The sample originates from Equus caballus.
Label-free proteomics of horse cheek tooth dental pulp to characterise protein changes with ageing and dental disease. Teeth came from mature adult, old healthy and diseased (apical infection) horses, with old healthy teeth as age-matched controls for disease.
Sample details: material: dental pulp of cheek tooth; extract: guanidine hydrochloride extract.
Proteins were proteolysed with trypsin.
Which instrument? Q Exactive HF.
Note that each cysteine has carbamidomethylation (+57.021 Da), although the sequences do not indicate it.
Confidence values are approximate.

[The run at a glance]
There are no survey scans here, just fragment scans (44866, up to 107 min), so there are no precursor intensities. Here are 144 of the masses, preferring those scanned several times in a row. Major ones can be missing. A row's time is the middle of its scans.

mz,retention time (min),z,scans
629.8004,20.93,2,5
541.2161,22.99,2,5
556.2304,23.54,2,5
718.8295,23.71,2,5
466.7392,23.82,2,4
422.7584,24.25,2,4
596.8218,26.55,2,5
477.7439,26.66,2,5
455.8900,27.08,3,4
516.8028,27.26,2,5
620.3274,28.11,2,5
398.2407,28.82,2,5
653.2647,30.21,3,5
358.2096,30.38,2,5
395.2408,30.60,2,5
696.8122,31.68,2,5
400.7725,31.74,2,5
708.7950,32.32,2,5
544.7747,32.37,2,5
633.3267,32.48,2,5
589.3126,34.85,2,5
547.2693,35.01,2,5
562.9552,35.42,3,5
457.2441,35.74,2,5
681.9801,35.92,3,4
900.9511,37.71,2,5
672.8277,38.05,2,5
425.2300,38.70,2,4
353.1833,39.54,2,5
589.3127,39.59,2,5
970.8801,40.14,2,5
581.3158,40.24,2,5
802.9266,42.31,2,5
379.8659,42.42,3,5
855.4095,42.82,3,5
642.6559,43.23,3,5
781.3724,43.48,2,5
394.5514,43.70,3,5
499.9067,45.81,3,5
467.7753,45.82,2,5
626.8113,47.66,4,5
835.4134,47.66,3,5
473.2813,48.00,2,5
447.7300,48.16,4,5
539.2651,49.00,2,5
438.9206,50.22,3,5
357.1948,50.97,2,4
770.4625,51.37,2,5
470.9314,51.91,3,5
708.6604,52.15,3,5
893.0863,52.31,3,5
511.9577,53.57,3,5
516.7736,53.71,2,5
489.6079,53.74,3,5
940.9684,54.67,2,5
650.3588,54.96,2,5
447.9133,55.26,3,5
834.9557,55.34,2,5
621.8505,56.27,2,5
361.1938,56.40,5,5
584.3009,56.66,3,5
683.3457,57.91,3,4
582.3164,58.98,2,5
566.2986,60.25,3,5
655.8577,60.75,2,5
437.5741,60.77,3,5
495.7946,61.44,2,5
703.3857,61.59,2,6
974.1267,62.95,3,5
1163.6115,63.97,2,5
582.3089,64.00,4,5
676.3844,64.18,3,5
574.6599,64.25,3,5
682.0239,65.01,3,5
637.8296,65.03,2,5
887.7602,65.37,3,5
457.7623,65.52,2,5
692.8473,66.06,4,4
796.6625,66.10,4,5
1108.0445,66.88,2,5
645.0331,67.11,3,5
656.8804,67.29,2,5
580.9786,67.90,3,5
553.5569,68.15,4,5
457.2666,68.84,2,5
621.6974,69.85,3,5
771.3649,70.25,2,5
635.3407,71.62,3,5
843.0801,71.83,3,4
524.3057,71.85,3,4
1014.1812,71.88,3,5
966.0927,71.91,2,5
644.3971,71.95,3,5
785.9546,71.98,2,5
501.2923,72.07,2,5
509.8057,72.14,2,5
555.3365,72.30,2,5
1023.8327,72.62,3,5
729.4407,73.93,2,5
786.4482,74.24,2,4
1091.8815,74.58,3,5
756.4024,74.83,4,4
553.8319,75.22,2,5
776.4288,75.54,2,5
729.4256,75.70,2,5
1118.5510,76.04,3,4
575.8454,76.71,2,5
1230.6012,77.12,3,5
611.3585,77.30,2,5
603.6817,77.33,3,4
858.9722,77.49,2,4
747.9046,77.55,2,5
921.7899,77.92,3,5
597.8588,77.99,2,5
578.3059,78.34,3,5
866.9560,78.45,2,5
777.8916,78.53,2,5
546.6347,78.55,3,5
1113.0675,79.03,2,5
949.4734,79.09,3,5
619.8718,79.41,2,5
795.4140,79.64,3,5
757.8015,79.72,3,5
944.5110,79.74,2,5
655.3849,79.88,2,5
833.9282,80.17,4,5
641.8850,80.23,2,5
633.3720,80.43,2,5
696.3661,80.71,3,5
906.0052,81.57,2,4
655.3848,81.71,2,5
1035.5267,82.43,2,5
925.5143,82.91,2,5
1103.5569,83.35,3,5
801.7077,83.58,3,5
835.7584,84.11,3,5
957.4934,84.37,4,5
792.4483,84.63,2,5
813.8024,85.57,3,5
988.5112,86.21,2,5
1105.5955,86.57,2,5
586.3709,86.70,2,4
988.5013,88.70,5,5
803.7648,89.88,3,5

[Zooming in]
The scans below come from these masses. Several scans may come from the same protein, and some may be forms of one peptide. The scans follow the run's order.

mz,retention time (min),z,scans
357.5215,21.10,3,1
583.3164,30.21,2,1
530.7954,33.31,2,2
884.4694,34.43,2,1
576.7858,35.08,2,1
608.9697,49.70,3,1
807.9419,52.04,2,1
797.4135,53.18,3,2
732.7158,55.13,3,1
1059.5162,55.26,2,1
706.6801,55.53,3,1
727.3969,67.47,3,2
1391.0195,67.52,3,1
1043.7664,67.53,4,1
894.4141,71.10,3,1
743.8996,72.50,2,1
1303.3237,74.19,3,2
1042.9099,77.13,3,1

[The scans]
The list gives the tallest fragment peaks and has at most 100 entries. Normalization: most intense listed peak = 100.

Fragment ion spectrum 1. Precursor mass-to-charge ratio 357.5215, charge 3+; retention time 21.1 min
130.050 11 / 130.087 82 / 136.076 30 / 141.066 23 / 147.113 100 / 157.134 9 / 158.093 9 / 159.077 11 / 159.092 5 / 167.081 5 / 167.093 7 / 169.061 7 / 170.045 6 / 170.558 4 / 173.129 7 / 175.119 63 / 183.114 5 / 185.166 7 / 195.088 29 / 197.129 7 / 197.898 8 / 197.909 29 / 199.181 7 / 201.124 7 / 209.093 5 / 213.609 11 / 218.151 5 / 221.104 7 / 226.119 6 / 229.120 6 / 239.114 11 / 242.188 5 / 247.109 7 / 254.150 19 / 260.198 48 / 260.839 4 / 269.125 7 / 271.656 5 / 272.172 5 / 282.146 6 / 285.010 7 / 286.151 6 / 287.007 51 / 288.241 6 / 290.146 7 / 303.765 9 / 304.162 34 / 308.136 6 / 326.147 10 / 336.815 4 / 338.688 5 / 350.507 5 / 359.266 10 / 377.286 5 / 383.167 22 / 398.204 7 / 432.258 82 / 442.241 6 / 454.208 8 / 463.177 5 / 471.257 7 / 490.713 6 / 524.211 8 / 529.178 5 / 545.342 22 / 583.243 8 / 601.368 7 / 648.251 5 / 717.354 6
Annotated peaks: 147.113 [y1 +K], 260.198 [y2 +L], 359.266 [y3 +V], 326.147 [b3 +STH], 383.167 [b4 +G], 454.208 [b5 +A], 583.243 [b6 +E], 130.087 [y1-NH3], 242.188 [y2-H2O], 308.136 [b3-H2O]
Assignment: STHGAEEVLK (confidence 0.99)

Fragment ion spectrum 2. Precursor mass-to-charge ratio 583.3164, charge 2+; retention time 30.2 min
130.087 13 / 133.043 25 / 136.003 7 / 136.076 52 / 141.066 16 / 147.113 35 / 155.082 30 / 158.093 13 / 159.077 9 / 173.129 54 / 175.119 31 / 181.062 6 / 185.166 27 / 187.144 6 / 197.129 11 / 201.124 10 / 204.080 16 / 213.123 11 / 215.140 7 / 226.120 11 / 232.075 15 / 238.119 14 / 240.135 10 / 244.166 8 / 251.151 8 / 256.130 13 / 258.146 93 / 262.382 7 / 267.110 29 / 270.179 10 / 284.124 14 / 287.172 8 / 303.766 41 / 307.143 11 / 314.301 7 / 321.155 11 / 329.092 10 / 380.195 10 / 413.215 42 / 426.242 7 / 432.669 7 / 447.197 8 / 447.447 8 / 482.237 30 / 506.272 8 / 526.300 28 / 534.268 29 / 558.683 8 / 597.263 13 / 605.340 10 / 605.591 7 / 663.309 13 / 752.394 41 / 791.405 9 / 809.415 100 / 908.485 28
Annotated peaks: 147.113 [y1 +K], 413.215 [y3 +HE], 526.300 [y4 +L], 752.394 [y6 +PE], 809.415 [y7 +G], 908.485 [y8 +V], 258.146 [b3 +SGL], 130.087 [y1-NH3], 791.405 [y7-H2O], 240.135 [b3-H2O], 284.124 [internal GPE], 380.195 [internal ELH]
Assignment: SGLVGPELHEK (confidence 0.99)

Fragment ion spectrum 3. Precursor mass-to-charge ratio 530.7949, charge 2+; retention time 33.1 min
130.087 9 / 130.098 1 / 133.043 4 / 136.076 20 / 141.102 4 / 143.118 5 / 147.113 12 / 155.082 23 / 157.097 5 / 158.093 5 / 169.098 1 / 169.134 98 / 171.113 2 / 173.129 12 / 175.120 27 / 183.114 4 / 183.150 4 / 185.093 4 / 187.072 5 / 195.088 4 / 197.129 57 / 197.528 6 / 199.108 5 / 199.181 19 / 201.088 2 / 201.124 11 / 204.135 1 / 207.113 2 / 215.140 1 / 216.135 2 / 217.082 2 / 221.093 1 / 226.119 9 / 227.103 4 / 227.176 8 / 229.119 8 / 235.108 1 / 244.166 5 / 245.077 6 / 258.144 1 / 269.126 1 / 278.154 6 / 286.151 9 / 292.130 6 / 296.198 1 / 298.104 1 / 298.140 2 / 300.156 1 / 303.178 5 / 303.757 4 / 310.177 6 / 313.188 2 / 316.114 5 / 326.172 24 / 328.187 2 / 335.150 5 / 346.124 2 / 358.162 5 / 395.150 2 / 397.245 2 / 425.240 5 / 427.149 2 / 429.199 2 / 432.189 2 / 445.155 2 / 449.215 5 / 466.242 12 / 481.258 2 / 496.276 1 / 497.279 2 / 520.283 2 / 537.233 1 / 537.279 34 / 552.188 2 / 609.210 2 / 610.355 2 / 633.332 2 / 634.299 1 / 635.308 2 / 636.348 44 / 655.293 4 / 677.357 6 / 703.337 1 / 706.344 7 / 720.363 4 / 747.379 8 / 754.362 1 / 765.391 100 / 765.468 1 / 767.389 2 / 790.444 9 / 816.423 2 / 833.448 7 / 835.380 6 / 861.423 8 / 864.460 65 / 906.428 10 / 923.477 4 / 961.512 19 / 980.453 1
Annotated peaks: 175.120 [y1 +R], 303.178 [y2 +Q], 466.242 [y3 +Y], 537.279 [y4 +A], 636.348 [y5 +V], 765.391 [y6 +E], 864.460 [y7 +V], 961.512 [y8 +P], 481.258 [y8(2+)], 197.129 [b2 +VP], 296.198 [b3 +V], 425.240 [b4 +E], 158.093 [y1-NH3], 286.151 [y2-NH3], 449.215 [y3-NH3], 747.379 [y6-H2O], 169.134 [a2], 397.245 [a4], 143.118 [internal VA-CO], 171.113 [internal VA], 201.124 [internal VE-CO], 207.113 [internal AY-CO], 229.119 [internal VE], 235.108 [internal AY], 292.130 [internal YQ], 300.156 [internal EVA], 310.177 [internal VEV-H2O], 326.172 [internal PVE], 328.187 [internal VEV], 496.276 [internal PVEVA], 136.076 [immonium Y]
Assignment: VPVEVAYQR (confidence 0.99)
Looks chimeric with: GPAEADELMK (2+), giving 147.113 [y1], 155.082 [b2], 226.119 [b3], 278.154 [y2], 520.283 [y4], 635.308 [y5], 706.344 [y6], 906.428 [y8]

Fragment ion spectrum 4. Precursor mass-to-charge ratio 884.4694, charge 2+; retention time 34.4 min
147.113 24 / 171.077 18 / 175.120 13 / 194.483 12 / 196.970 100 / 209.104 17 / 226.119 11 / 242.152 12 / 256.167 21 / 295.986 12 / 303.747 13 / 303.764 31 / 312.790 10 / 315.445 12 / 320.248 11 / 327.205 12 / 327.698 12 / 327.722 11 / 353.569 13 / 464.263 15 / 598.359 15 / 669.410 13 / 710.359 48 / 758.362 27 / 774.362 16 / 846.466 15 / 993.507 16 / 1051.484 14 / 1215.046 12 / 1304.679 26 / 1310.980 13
Annotated peaks: 147.113 [y1 +K], 846.466 [y9], 1304.679 [y13], 256.167 [b3 +AAL], 327.205 [b4 +A], 464.263 [b5 +H], 993.507 [b10]
Assignment: AALAHSEEIAASQATAVK (confidence 0.90)

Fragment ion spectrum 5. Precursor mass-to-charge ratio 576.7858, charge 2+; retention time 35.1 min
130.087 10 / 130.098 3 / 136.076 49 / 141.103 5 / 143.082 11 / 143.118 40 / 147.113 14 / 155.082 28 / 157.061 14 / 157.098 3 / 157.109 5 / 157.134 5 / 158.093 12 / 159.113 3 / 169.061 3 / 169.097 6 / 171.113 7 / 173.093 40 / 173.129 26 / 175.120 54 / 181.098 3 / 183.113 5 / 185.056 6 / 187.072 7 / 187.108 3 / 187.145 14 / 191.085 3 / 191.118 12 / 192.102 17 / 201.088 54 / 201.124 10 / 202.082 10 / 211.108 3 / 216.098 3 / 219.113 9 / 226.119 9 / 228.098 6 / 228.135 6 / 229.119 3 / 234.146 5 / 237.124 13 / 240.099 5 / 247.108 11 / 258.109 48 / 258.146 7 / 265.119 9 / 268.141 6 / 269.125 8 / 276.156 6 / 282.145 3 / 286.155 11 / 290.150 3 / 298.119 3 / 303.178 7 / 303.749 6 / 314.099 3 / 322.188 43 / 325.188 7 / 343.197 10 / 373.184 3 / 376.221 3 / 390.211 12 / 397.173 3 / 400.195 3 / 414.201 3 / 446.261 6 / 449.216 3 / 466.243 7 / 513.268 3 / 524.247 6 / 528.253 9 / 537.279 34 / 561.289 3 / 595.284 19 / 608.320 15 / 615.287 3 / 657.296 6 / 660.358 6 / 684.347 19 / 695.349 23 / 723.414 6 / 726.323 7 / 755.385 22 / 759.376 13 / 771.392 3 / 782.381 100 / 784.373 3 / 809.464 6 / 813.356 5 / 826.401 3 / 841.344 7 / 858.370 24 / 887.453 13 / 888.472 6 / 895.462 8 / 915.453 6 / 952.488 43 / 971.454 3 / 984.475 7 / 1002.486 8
Annotated peaks: 175.120 [y1 +R], 303.178 [y2 +Q], 390.211 [y3 +S], 537.279 [y4 +F], 608.320 [y5 +A], 695.349 [y6 +S], 782.381 [y7 +S], 895.462 [y8 +I], 952.488 [y9 +G], 201.088 [b2 +AE], 258.109 [b3 +G], 157.109 [y1-H2O], 158.093 [y1-NH3], 286.155 [y2-NH3], 373.184 [y3-NH3], 240.099 [b3-H2O], 173.093 [a2], 258.146 [internal GIS]
Assignment: AEGISSAFSQR (confidence 0.99)
Looks chimeric with: SLERPSSSASMASDFR (3+), giving 201.124 [b2], 322.188 [y2], 524.247 [y4], 595.284 [y5], 726.323 [y6], 813.356 [y7], 915.453 [b9], 1002.486 [b10]

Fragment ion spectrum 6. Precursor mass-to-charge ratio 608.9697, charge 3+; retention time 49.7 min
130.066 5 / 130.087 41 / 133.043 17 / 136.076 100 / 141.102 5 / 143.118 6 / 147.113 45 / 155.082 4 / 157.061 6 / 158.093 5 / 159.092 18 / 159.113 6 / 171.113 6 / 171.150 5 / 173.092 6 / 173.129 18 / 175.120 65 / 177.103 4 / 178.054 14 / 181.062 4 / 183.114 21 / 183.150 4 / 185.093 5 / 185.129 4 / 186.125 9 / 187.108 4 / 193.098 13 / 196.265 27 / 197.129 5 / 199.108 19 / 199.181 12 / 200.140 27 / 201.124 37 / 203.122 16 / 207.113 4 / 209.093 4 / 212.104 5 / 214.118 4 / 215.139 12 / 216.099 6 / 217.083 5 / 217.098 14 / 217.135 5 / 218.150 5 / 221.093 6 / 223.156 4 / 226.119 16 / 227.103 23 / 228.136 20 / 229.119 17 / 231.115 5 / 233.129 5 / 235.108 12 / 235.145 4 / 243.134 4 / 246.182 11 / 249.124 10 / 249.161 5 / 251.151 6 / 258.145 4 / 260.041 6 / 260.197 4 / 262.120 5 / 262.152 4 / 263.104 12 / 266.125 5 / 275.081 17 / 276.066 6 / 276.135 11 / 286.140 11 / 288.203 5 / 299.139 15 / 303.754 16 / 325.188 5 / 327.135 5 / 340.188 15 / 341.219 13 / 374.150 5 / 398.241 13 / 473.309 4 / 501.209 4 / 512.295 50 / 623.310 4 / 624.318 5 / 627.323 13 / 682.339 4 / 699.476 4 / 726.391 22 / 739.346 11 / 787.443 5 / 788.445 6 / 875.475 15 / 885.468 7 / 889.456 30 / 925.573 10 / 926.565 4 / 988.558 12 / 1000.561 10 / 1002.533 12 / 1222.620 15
Annotated peaks: 175.120 [y1 +R], 262.152 [y2 +S], 512.295 [y4 +HL], 627.323 [y5 +D], 726.391 [y6 +V], 889.456 [y7 +Y], 1002.533 [y8 +I], 1222.620 [y10 +GY], 229.119 [b2 +LD], 158.093 [y1-NH3], 201.124 [a2], 374.150 [internal CNV], 133.043 [immonium C(cam)], 136.076 [immonium Y]
Assignment: LDCNVGYIYVDHLSR selected as M+1 (confidence 0.98)

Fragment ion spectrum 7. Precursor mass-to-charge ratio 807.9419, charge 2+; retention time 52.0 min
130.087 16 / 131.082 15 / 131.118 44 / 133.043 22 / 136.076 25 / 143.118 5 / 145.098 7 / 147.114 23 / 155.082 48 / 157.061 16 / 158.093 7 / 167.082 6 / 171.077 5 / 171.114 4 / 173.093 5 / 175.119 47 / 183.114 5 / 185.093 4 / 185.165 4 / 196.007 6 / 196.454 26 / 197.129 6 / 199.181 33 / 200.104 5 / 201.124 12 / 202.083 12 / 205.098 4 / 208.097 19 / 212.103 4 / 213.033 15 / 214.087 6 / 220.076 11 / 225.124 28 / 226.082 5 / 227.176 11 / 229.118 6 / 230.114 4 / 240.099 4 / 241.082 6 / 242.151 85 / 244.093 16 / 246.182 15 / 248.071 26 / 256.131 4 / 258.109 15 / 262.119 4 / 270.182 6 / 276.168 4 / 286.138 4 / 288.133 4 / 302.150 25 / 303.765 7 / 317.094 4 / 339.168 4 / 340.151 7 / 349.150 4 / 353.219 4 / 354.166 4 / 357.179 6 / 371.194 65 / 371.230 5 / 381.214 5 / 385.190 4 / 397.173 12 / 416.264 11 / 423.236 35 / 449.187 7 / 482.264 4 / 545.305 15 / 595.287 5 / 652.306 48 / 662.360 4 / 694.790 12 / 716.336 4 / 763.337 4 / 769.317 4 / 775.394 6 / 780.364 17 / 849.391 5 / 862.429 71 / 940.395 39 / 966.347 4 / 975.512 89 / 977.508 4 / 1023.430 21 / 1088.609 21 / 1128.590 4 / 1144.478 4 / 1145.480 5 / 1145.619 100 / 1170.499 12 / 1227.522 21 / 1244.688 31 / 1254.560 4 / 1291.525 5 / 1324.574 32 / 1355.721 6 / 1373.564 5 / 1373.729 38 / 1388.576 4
Annotated peaks: 175.119 [y1 +R], 416.264 [y3 +LQ], 545.305 [y4 +E], 775.394 [y6 +TE], 862.429 [y7 +S], 975.512 [y8 +L], 1145.619 [y10 +GI], 1244.688 [y11 +V], 1373.729 [y12 +E], 242.151 [b2 +LQ], 371.194 [b3 +E], 158.093 [y1-NH3], 1128.590 [y10-NH3], 1355.721 [y12-H2O], 225.124 [b2-NH3], 354.166 [b3-NH3], 270.182 [internal VGI], 286.138 [internal EVG], 339.168 [internal QEV-H2O], 357.179 [internal QEV], 371.230 [internal GILS]
Assignment: LQEVGILSTEELQR (confidence 0.99)

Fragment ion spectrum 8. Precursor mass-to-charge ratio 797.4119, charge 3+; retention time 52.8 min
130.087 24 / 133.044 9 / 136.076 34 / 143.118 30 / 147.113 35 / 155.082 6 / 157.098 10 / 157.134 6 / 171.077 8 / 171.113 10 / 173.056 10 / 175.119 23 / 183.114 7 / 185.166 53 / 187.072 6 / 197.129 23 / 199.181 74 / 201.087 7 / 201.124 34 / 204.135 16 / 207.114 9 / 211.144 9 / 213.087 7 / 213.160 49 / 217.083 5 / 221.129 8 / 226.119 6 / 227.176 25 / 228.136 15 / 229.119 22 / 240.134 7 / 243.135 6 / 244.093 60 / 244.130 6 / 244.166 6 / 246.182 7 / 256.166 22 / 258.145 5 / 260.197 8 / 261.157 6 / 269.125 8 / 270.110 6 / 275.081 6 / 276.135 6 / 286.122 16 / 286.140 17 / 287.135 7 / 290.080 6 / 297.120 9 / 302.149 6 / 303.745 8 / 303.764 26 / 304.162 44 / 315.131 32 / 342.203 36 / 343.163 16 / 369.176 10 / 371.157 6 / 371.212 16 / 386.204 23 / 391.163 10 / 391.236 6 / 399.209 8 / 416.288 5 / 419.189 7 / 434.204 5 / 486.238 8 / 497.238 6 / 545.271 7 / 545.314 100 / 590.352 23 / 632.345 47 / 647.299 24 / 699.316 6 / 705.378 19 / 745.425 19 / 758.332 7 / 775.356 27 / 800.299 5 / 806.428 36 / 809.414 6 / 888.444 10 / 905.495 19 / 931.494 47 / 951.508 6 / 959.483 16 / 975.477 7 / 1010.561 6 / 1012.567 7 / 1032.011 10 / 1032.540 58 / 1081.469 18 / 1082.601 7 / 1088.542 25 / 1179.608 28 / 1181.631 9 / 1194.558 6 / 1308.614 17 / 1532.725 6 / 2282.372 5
Annotated peaks: 147.113 [y1 +K], 246.182 [y2 +V], 416.288 [y4 +GI], 590.352 [y6 +SS], 705.378 [y7 +D], 806.428 [y8 +T], 905.495 [y9 +V], 1308.614 [y12 +NCE], 227.176 [b2 +IL], 342.203 [b3 +D], 130.087 [y1-NH3], 1532.725 [y14-NH3], 951.508 [b8-H2O], 199.181 [a2], 240.134 [internal SGI-H2O], 258.145 [internal SGI], 386.204 [internal EKQ], 133.044 [immonium C(cam)]
Assignment: ILDLEEKQINCEVTDSSGIVK (confidence 0.99)

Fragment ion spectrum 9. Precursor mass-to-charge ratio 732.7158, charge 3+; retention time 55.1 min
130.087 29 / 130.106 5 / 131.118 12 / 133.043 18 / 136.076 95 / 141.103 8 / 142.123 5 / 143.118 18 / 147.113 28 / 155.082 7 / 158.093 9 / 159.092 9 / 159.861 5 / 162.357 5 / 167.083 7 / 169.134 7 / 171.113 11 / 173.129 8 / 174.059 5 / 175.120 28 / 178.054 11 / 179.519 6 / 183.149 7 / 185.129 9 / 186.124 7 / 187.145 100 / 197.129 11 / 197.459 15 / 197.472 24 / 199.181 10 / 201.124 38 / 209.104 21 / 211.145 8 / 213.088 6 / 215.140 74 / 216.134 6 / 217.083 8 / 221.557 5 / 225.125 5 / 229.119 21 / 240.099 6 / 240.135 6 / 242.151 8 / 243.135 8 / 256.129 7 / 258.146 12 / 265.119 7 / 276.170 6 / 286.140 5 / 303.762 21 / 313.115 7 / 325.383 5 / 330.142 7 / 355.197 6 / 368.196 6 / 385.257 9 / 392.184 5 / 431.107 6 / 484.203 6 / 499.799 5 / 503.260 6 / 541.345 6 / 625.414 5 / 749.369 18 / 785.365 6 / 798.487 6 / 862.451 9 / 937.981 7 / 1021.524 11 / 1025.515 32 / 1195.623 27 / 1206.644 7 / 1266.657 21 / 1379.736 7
Annotated peaks: 147.113 [y1 +K], 749.369 [y6], 862.451 [y7 +L], 1025.515 [y8 +Y], 1195.623 [y10 +GI], 1266.657 [y11 +A], 1379.736 [y12 +L], 215.140 [b2 +TL], 130.087 [y1-NH3], 258.146 [y2-H2O], 197.129 [b2-H2O], 187.145 [a2], 143.118 [internal GI-CO], 171.113 [internal GI], 185.129 [internal LA], 216.134 [internal SK], 217.083 [internal ES], 225.125 [internal LE-H2O], 242.151 [internal LQ], 243.135 [internal LE], 330.142 [internal QGSG], 133.043 [immonium C(cam)], 136.076 [immonium Y]
Assignment: TLLQGSGCLAGIYLEESKEK (confidence 0.90)

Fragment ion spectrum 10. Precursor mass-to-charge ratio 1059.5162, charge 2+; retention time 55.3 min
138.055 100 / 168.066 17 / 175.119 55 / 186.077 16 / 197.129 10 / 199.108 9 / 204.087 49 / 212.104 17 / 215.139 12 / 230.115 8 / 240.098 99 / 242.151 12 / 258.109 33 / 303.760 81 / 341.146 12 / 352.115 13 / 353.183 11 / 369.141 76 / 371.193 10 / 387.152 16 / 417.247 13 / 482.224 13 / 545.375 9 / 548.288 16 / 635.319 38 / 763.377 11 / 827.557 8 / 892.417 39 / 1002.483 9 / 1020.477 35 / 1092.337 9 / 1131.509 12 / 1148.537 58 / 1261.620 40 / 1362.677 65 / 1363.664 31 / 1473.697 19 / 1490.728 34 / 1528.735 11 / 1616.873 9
Annotated peaks: 175.119 [y1 +R], 417.247 [y3 +LE], 548.288 [y4 +M], 635.319 [y5 +S], 763.377 [y6 +Q], 892.417 [y7 +E], 1020.477 [y8 +Q], 1148.537 [y9 +Q], 1261.620 [y10 +L], 1362.677 [y11 +T], 1490.728 [y12 +Q], 258.109 [b2 +EQ], 387.152 [b3 +E], 1131.509 [y9-NH3], 1473.697 [y12-NH3], 240.098 [b2-H2O], 369.141 [b3-H2O], 482.224 [b4-H2O], 230.115 [a2], 197.129 [internal TL-H2O], 215.139 [internal TL], 242.151 [internal LQ], 353.183 [internal QEL-H2O], 371.193 [internal QEL]
Assignment: EQELQQTLQQEQSMLER (confidence 0.99)

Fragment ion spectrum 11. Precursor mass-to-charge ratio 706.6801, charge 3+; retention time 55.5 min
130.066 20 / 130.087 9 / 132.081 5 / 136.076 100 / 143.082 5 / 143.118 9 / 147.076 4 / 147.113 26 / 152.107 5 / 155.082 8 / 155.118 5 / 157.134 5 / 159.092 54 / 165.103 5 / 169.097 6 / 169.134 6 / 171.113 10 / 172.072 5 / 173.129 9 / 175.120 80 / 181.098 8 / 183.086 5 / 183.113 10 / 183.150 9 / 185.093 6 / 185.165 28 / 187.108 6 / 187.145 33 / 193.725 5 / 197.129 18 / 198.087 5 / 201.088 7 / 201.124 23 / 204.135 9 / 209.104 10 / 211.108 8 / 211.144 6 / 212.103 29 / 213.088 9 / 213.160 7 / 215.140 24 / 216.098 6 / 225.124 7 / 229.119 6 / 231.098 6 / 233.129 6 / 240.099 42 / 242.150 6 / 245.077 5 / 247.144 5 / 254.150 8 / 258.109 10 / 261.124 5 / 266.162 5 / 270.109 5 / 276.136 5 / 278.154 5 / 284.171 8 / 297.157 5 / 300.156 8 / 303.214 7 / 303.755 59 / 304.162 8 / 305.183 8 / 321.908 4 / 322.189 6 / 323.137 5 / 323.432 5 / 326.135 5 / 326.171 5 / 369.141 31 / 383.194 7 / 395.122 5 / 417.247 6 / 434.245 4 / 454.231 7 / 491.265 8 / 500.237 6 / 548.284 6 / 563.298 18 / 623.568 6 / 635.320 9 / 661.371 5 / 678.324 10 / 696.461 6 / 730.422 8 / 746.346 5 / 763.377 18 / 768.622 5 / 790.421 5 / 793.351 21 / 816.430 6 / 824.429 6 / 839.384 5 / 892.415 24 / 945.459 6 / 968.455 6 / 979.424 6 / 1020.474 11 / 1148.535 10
The same neutral mass as scan 10, at another charge and at about the same time. The peaks in common include that scan's y1, y3, y4, y5, y6, y7, y8 and y9.
Annotated peaks: 175.120 [y1 +R], 304.162 [y2 +E], 417.247 [y3 +L], 548.284 [y4 +M], 635.320 [y5 +S], 763.377 [y6 +Q], 892.415 [y7 +E], 1020.474 [y8 +Q], 1148.535 [y9 +Q], 258.109 [b2 +EQ], 500.237 [b4 +EL], 746.346 [y6-NH3], 240.099 [b2-H2O], 369.141 [b3-H2O], 839.384 [b7-H2O]
Assignment: EQELQQTLQQEQSMLER (confidence 0.99)

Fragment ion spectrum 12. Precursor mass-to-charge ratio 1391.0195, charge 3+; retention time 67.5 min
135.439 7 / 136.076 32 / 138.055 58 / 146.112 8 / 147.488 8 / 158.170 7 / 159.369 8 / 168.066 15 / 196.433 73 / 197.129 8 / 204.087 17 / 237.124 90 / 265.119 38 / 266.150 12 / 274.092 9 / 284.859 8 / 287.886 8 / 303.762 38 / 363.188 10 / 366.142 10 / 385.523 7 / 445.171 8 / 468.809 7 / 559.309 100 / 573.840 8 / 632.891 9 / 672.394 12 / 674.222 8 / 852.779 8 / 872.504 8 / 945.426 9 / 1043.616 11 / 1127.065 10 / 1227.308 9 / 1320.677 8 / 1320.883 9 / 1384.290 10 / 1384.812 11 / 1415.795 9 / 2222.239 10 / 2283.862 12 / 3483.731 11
Annotated peaks: 363.188 [y3 +SEK], 559.309 [y5 +PV], 672.394 [y6 +L], 872.504 [y8 +SL], 1384.812 [y13], 265.119 [b2 +TY], 237.124 [a2], 136.076 [immonium Y]
Assignment: TYYDPSVCEPVTYGQLQQQCRPDQLTGLSLLPVSEK selected as M+1 (confidence 0.55)

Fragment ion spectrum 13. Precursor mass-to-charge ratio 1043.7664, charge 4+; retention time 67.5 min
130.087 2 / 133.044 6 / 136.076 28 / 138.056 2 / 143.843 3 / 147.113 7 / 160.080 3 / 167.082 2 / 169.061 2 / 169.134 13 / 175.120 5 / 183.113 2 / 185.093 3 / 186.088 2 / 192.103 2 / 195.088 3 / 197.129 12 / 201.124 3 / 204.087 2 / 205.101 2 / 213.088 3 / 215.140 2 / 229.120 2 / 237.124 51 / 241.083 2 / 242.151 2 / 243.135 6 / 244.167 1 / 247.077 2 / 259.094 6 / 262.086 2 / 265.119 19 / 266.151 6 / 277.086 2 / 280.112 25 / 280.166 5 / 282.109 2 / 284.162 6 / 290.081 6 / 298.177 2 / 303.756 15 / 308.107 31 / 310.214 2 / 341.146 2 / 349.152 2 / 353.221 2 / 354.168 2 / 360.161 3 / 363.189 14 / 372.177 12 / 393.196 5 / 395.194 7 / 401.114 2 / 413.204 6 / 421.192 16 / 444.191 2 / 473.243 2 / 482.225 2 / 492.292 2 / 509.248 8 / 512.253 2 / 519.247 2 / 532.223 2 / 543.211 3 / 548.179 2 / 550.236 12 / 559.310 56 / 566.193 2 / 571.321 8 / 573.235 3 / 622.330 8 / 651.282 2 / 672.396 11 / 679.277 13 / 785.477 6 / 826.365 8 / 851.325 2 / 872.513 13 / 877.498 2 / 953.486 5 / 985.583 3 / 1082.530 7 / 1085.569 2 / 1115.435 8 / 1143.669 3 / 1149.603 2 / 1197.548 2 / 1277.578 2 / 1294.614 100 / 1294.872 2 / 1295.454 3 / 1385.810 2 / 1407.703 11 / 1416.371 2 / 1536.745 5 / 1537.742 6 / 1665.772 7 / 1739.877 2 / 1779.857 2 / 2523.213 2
Annotated peaks: 147.113 [y1 +K], 363.189 [y3 +SE], 559.310 [y5 +PV], 672.396 [y6 +L], 785.477 [y7 +L], 872.513 [y8 +S], 1143.669 [y11 +TGL], 877.498 [y16(2+)], 1085.569 [y19(2+) +QQC], 1149.603 [y20(2+) +Q], 265.119 [b2 +TY], 543.211 [b4 +YD], 826.365 [b7 +PSV], 1115.435 [b9 +CE], 130.087 [y1-NH3], 237.124 [a2], 266.151 [internal PSV-H2O], 280.166 [internal PVT-H2O], 284.162 [internal PSV], 298.177 [internal PVT], 310.214 [internal LPV], 349.152 [internal YGQ], 413.204 [internal PVSE], 444.191 [internal PSVC], 573.235 [internal PSVCE], 133.044 [immonium C(cam)], 136.076 [immonium Y]
Assignment: TYYDPSVCEPVTYGQLQQQCRPDQ(+0.98)LTGLSLLPVSEK selected as M+1 (confidence 0.45); or TYYDPSVCEPVTYGQLQQQCRPDQLTGLSLLPVSEK selected as M+2 (confidence 0.25); or TYYDPSVCEPVTYGQLQQ(+0.98)QCRPDQLTGLSLLPVSEK selected as M+1 (confidence 0.05); or TYYDPSVCEPVTYGQLQQQ(+0.98)CRPDQLTGLSLLPVSEK selected as M+1 (confidence 0.05)
Either deamidation, or the instrument picked a heavier isotope.

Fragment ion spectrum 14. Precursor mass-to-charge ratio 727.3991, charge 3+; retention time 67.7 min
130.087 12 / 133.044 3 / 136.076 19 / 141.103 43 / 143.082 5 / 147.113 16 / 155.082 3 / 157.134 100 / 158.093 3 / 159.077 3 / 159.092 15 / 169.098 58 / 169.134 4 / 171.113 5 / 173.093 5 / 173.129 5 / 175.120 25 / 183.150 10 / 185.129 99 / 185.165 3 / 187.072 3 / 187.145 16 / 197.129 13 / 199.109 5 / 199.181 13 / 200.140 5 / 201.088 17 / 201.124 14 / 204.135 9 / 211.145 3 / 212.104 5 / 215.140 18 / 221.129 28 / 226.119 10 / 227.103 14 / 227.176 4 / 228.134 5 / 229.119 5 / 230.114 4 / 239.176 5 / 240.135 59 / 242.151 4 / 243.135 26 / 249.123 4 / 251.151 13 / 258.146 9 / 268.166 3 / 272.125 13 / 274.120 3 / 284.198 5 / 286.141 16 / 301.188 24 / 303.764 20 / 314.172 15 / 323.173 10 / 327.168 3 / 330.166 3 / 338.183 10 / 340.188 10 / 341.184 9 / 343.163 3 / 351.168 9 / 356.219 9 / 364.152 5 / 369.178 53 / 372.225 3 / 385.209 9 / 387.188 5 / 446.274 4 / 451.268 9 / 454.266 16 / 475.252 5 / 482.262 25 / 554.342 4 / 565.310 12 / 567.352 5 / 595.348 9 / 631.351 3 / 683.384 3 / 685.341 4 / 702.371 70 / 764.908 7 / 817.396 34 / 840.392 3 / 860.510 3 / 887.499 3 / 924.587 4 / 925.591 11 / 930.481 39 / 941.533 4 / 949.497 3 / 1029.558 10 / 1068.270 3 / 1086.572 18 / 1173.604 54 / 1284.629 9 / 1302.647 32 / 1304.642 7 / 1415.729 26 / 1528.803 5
Annotated peaks: 175.120 [y1 +R], 338.183 [y2 +Y], 451.268 [y3 +L], 565.310 [y4 +N], 702.371 [y5 +H], 817.396 [y6 +D], 930.481 [y7 +I], 1029.558 [y8 +V], 1086.572 [y9 +G], 1173.604 [y10 +S], 1302.647 [y11 +E], 1415.729 [y12 +L], 1528.803 [y13 +L], 764.908 [y13(2+)], 185.129 [b2 +AL], 284.198 [b3 +V], 158.093 [y1-NH3], 685.341 [y5-NH3], 1284.629 [y11-H2O], 157.134 [a2], 141.103 [internal PA-CO], 143.082 [internal AA], 169.098 [internal PA], 169.134 [internal VP-CO], 173.093 [internal AE-CO], 197.129 [internal VP], 199.181 [internal LL-CO], 200.140 [internal NL-CO], 201.088 [internal AE], 201.124 [internal ID-CO], 215.140 [internal EL-CO], 227.176 [internal LL], 228.134 [internal NL], 229.119 [internal ID], 240.135 [internal PAA], 243.135 [internal EL], 268.166 [internal VPA], 272.125 [internal AAE], 314.172 [internal AEL], 330.166 [internal LES], 356.219 [internal ELL], 369.178 [internal PAAE], 385.209 [internal AAEL], 387.188 [internal LESG], 482.262 [internal PAAEL], 595.348 [internal PAAELL], 136.076 [immonium Y]
Assignment: ALVPAAELLESGVIDHNLYR (confidence 0.99)

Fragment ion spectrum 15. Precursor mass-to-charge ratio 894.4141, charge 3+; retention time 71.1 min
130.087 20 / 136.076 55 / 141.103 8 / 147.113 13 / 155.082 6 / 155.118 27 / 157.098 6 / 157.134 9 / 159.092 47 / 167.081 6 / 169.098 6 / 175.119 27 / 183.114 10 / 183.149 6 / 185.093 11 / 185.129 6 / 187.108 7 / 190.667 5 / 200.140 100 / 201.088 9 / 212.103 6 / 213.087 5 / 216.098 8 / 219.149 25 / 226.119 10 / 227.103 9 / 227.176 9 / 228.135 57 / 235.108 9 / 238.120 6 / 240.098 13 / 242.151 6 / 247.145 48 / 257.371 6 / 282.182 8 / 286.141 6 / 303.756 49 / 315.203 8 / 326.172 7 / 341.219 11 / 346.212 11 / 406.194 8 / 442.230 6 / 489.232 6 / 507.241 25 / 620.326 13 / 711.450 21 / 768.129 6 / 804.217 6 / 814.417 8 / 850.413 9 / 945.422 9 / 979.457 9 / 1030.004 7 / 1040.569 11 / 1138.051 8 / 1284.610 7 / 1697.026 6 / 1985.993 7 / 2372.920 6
Annotated peaks: 147.113 [y1 +K], 406.194 [y4 +GSD], 507.241 [y5 +T], 620.326 [y6 +L], 850.413 [y8 +TE], 979.457 [y9 +E], 247.145 [b2 +VF], 346.212 [b3 +V], 130.087 [y1-NH3], 489.232 [y5-H2O], 219.149 [a2], 216.098 [internal SGA], 228.135 [internal GAV], 136.076 [immonium Y]
Assignment: VFVYIN(+0.98)SGSGAVMNEMETELTGSDK selected as M+2 (confidence 0.45); or VFVYINSGSGAVMN(+0.98)EMETELTGSDK selected as M+2 (confidence 0.40)

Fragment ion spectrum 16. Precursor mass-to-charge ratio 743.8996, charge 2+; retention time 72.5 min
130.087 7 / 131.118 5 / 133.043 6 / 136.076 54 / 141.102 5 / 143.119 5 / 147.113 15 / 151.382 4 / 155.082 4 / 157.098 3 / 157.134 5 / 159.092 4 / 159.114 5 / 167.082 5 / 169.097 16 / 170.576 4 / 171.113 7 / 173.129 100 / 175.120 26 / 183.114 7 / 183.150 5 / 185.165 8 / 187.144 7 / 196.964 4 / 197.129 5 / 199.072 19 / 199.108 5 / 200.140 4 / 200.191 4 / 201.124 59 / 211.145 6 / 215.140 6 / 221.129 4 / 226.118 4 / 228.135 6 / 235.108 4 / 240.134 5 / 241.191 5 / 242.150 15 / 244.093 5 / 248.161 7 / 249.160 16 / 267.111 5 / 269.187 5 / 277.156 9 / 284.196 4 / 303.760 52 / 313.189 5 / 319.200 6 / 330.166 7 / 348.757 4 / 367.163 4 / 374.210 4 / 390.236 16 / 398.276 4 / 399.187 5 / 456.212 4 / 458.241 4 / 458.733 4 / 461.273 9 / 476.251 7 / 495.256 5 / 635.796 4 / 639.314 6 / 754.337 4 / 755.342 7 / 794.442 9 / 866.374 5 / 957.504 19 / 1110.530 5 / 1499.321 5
Annotated peaks: 147.113 [y1 +K], 248.161 [y2 +T], 319.200 [y3 +A], 390.236 [y4 +A], 461.273 [y5 +A], 794.442 [y8 +SFV], 957.504 [y9 +Y], 201.124 [b2 +SL], 330.166 [b3 +E], 130.087 [y1-NH3], 183.114 [b2-H2O], 399.187 [b4-H2O], 173.129 [a2], 143.119 [internal VA-CO], 171.113 [internal VA], 235.108 [internal SF], 242.150 [internal VAA], 249.160 [internal LY-CO], 277.156 [internal LY], 313.189 [internal VAAA], 136.076 [immonium Y]
Assignment: SLESLYSFVAAATK (confidence 0.99)

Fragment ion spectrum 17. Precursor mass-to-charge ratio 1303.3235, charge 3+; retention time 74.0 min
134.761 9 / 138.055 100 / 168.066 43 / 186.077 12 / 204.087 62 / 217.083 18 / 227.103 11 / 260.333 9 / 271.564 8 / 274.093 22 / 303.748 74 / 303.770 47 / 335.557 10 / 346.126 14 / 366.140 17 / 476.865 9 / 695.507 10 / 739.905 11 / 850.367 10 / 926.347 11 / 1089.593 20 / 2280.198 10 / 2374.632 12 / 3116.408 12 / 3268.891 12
Annotated peaks: 1089.593 [y9], 217.083 [b2 +SE], 346.126 [b3 +E]
Assignment: SEEMQTVQQEQLLQETQALQQSFLSEKDTLLQR selected as M+1 (confidence 0.55)

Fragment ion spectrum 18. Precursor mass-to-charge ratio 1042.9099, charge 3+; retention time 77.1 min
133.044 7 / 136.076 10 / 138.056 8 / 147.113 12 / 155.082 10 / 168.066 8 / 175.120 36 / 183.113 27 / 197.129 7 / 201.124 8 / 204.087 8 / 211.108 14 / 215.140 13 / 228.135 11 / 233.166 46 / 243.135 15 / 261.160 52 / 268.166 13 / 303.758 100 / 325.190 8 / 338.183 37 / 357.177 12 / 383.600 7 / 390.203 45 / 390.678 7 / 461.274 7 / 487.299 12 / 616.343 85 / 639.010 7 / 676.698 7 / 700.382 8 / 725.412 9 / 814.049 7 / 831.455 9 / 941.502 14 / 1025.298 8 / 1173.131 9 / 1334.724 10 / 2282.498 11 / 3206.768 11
Annotated peaks: 175.120 [y1 +R], 487.299 [y4 +ALQ], 616.343 [y5 +E], 941.502 [y8 +PLD], 725.412 [y13(2+)], 831.455 [y15(2+) +PD], 261.160 [b2 +FL], 390.203 [b3 +E], 1334.724 [b12], 233.166 [a2], 155.082 [internal PG], 197.129 [internal VP], 215.140 [internal LT], 228.135 [internal VQ], 243.135 [internal LE], 357.177 [internal EVQ], 136.076 [immonium Y]
Assignment: FLEVQYLTGGLIEPDVPGRVPLDEALQR selected as M+2 (confidence 0.90)

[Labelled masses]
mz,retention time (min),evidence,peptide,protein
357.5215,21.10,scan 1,STHGAEEVLK,PLEC
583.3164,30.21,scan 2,SGLVGPELHEK,PLEC
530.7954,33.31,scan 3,VPVEVAYQR,PLEC
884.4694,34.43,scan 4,AALAHSEEIAASQATAVK,PLEC
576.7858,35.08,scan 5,AEGISSAFSQR,ITGA4
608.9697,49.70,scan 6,LDCNVGYIYVDHLSR selected as M+1,ITGA4
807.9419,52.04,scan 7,LQEVGILSTEELQR,PLEC
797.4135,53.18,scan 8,ILDLEEKQINCEVTDSSGIVK,ITGA4
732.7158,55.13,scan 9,TLLQGSGCLAGIYLEESKEK,PLEC
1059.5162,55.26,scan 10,EQELQQTLQQEQSMLER,PLEC
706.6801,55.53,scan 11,EQELQQTLQQEQSMLER,PLEC
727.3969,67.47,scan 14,ALVPAAELLESGVIDHNLYR,PLEC
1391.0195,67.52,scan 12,TYYDPSVCEPVTYGQLQQQCRPDQLTGLSLLPVSEK selected as M+1 (uncertain),"PLEC, if the peptide is right"
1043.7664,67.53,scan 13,TYYDPSVCEPVTYGQLQQQCRPDQ(+0.98)LTGLSLLPVSEK selected as M+1 (uncertain),PLEC
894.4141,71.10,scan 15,VFVYIN(+0.98)SGSGAVMNEMETELTGSDK selected as M+2 (uncertain),ITGA4
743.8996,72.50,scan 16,SLESLYSFVAAATK,PLEC
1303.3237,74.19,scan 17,SEEMQTVQQEQLLQETQALQQSFLSEKDTLLQR selected as M+1 (uncertain),"PLEC, if the peptide is right"
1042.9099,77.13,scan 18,FLEVQYLTGGLIEPDVPGRVPLDEALQR selected as M+2,PLEC

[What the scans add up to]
- Scans 1, 2, 3, 4, 7, 9, 10, 11, 13, 14, 16 and 18: 11 peptides of Plectin (PLEC, A0A9L0RSR0). These scans cover residues 844-857, 1327-1336, 2292-2308, 2837-2854, 2888-2901, 3054-3062, 3209-3228, 3314-3324, 3410-3445, 3579-3598 and 4617-4644 of its 4777 residues. Scans 12 and 17 may belong here too.
- Scans 5, 6, 8 and 15: 4 peptides of Integrin alpha-4 (ITGA4, A0A9L0S500). These scans cover residues 339-363, 407-417 and 688-723 of its 1033 residues.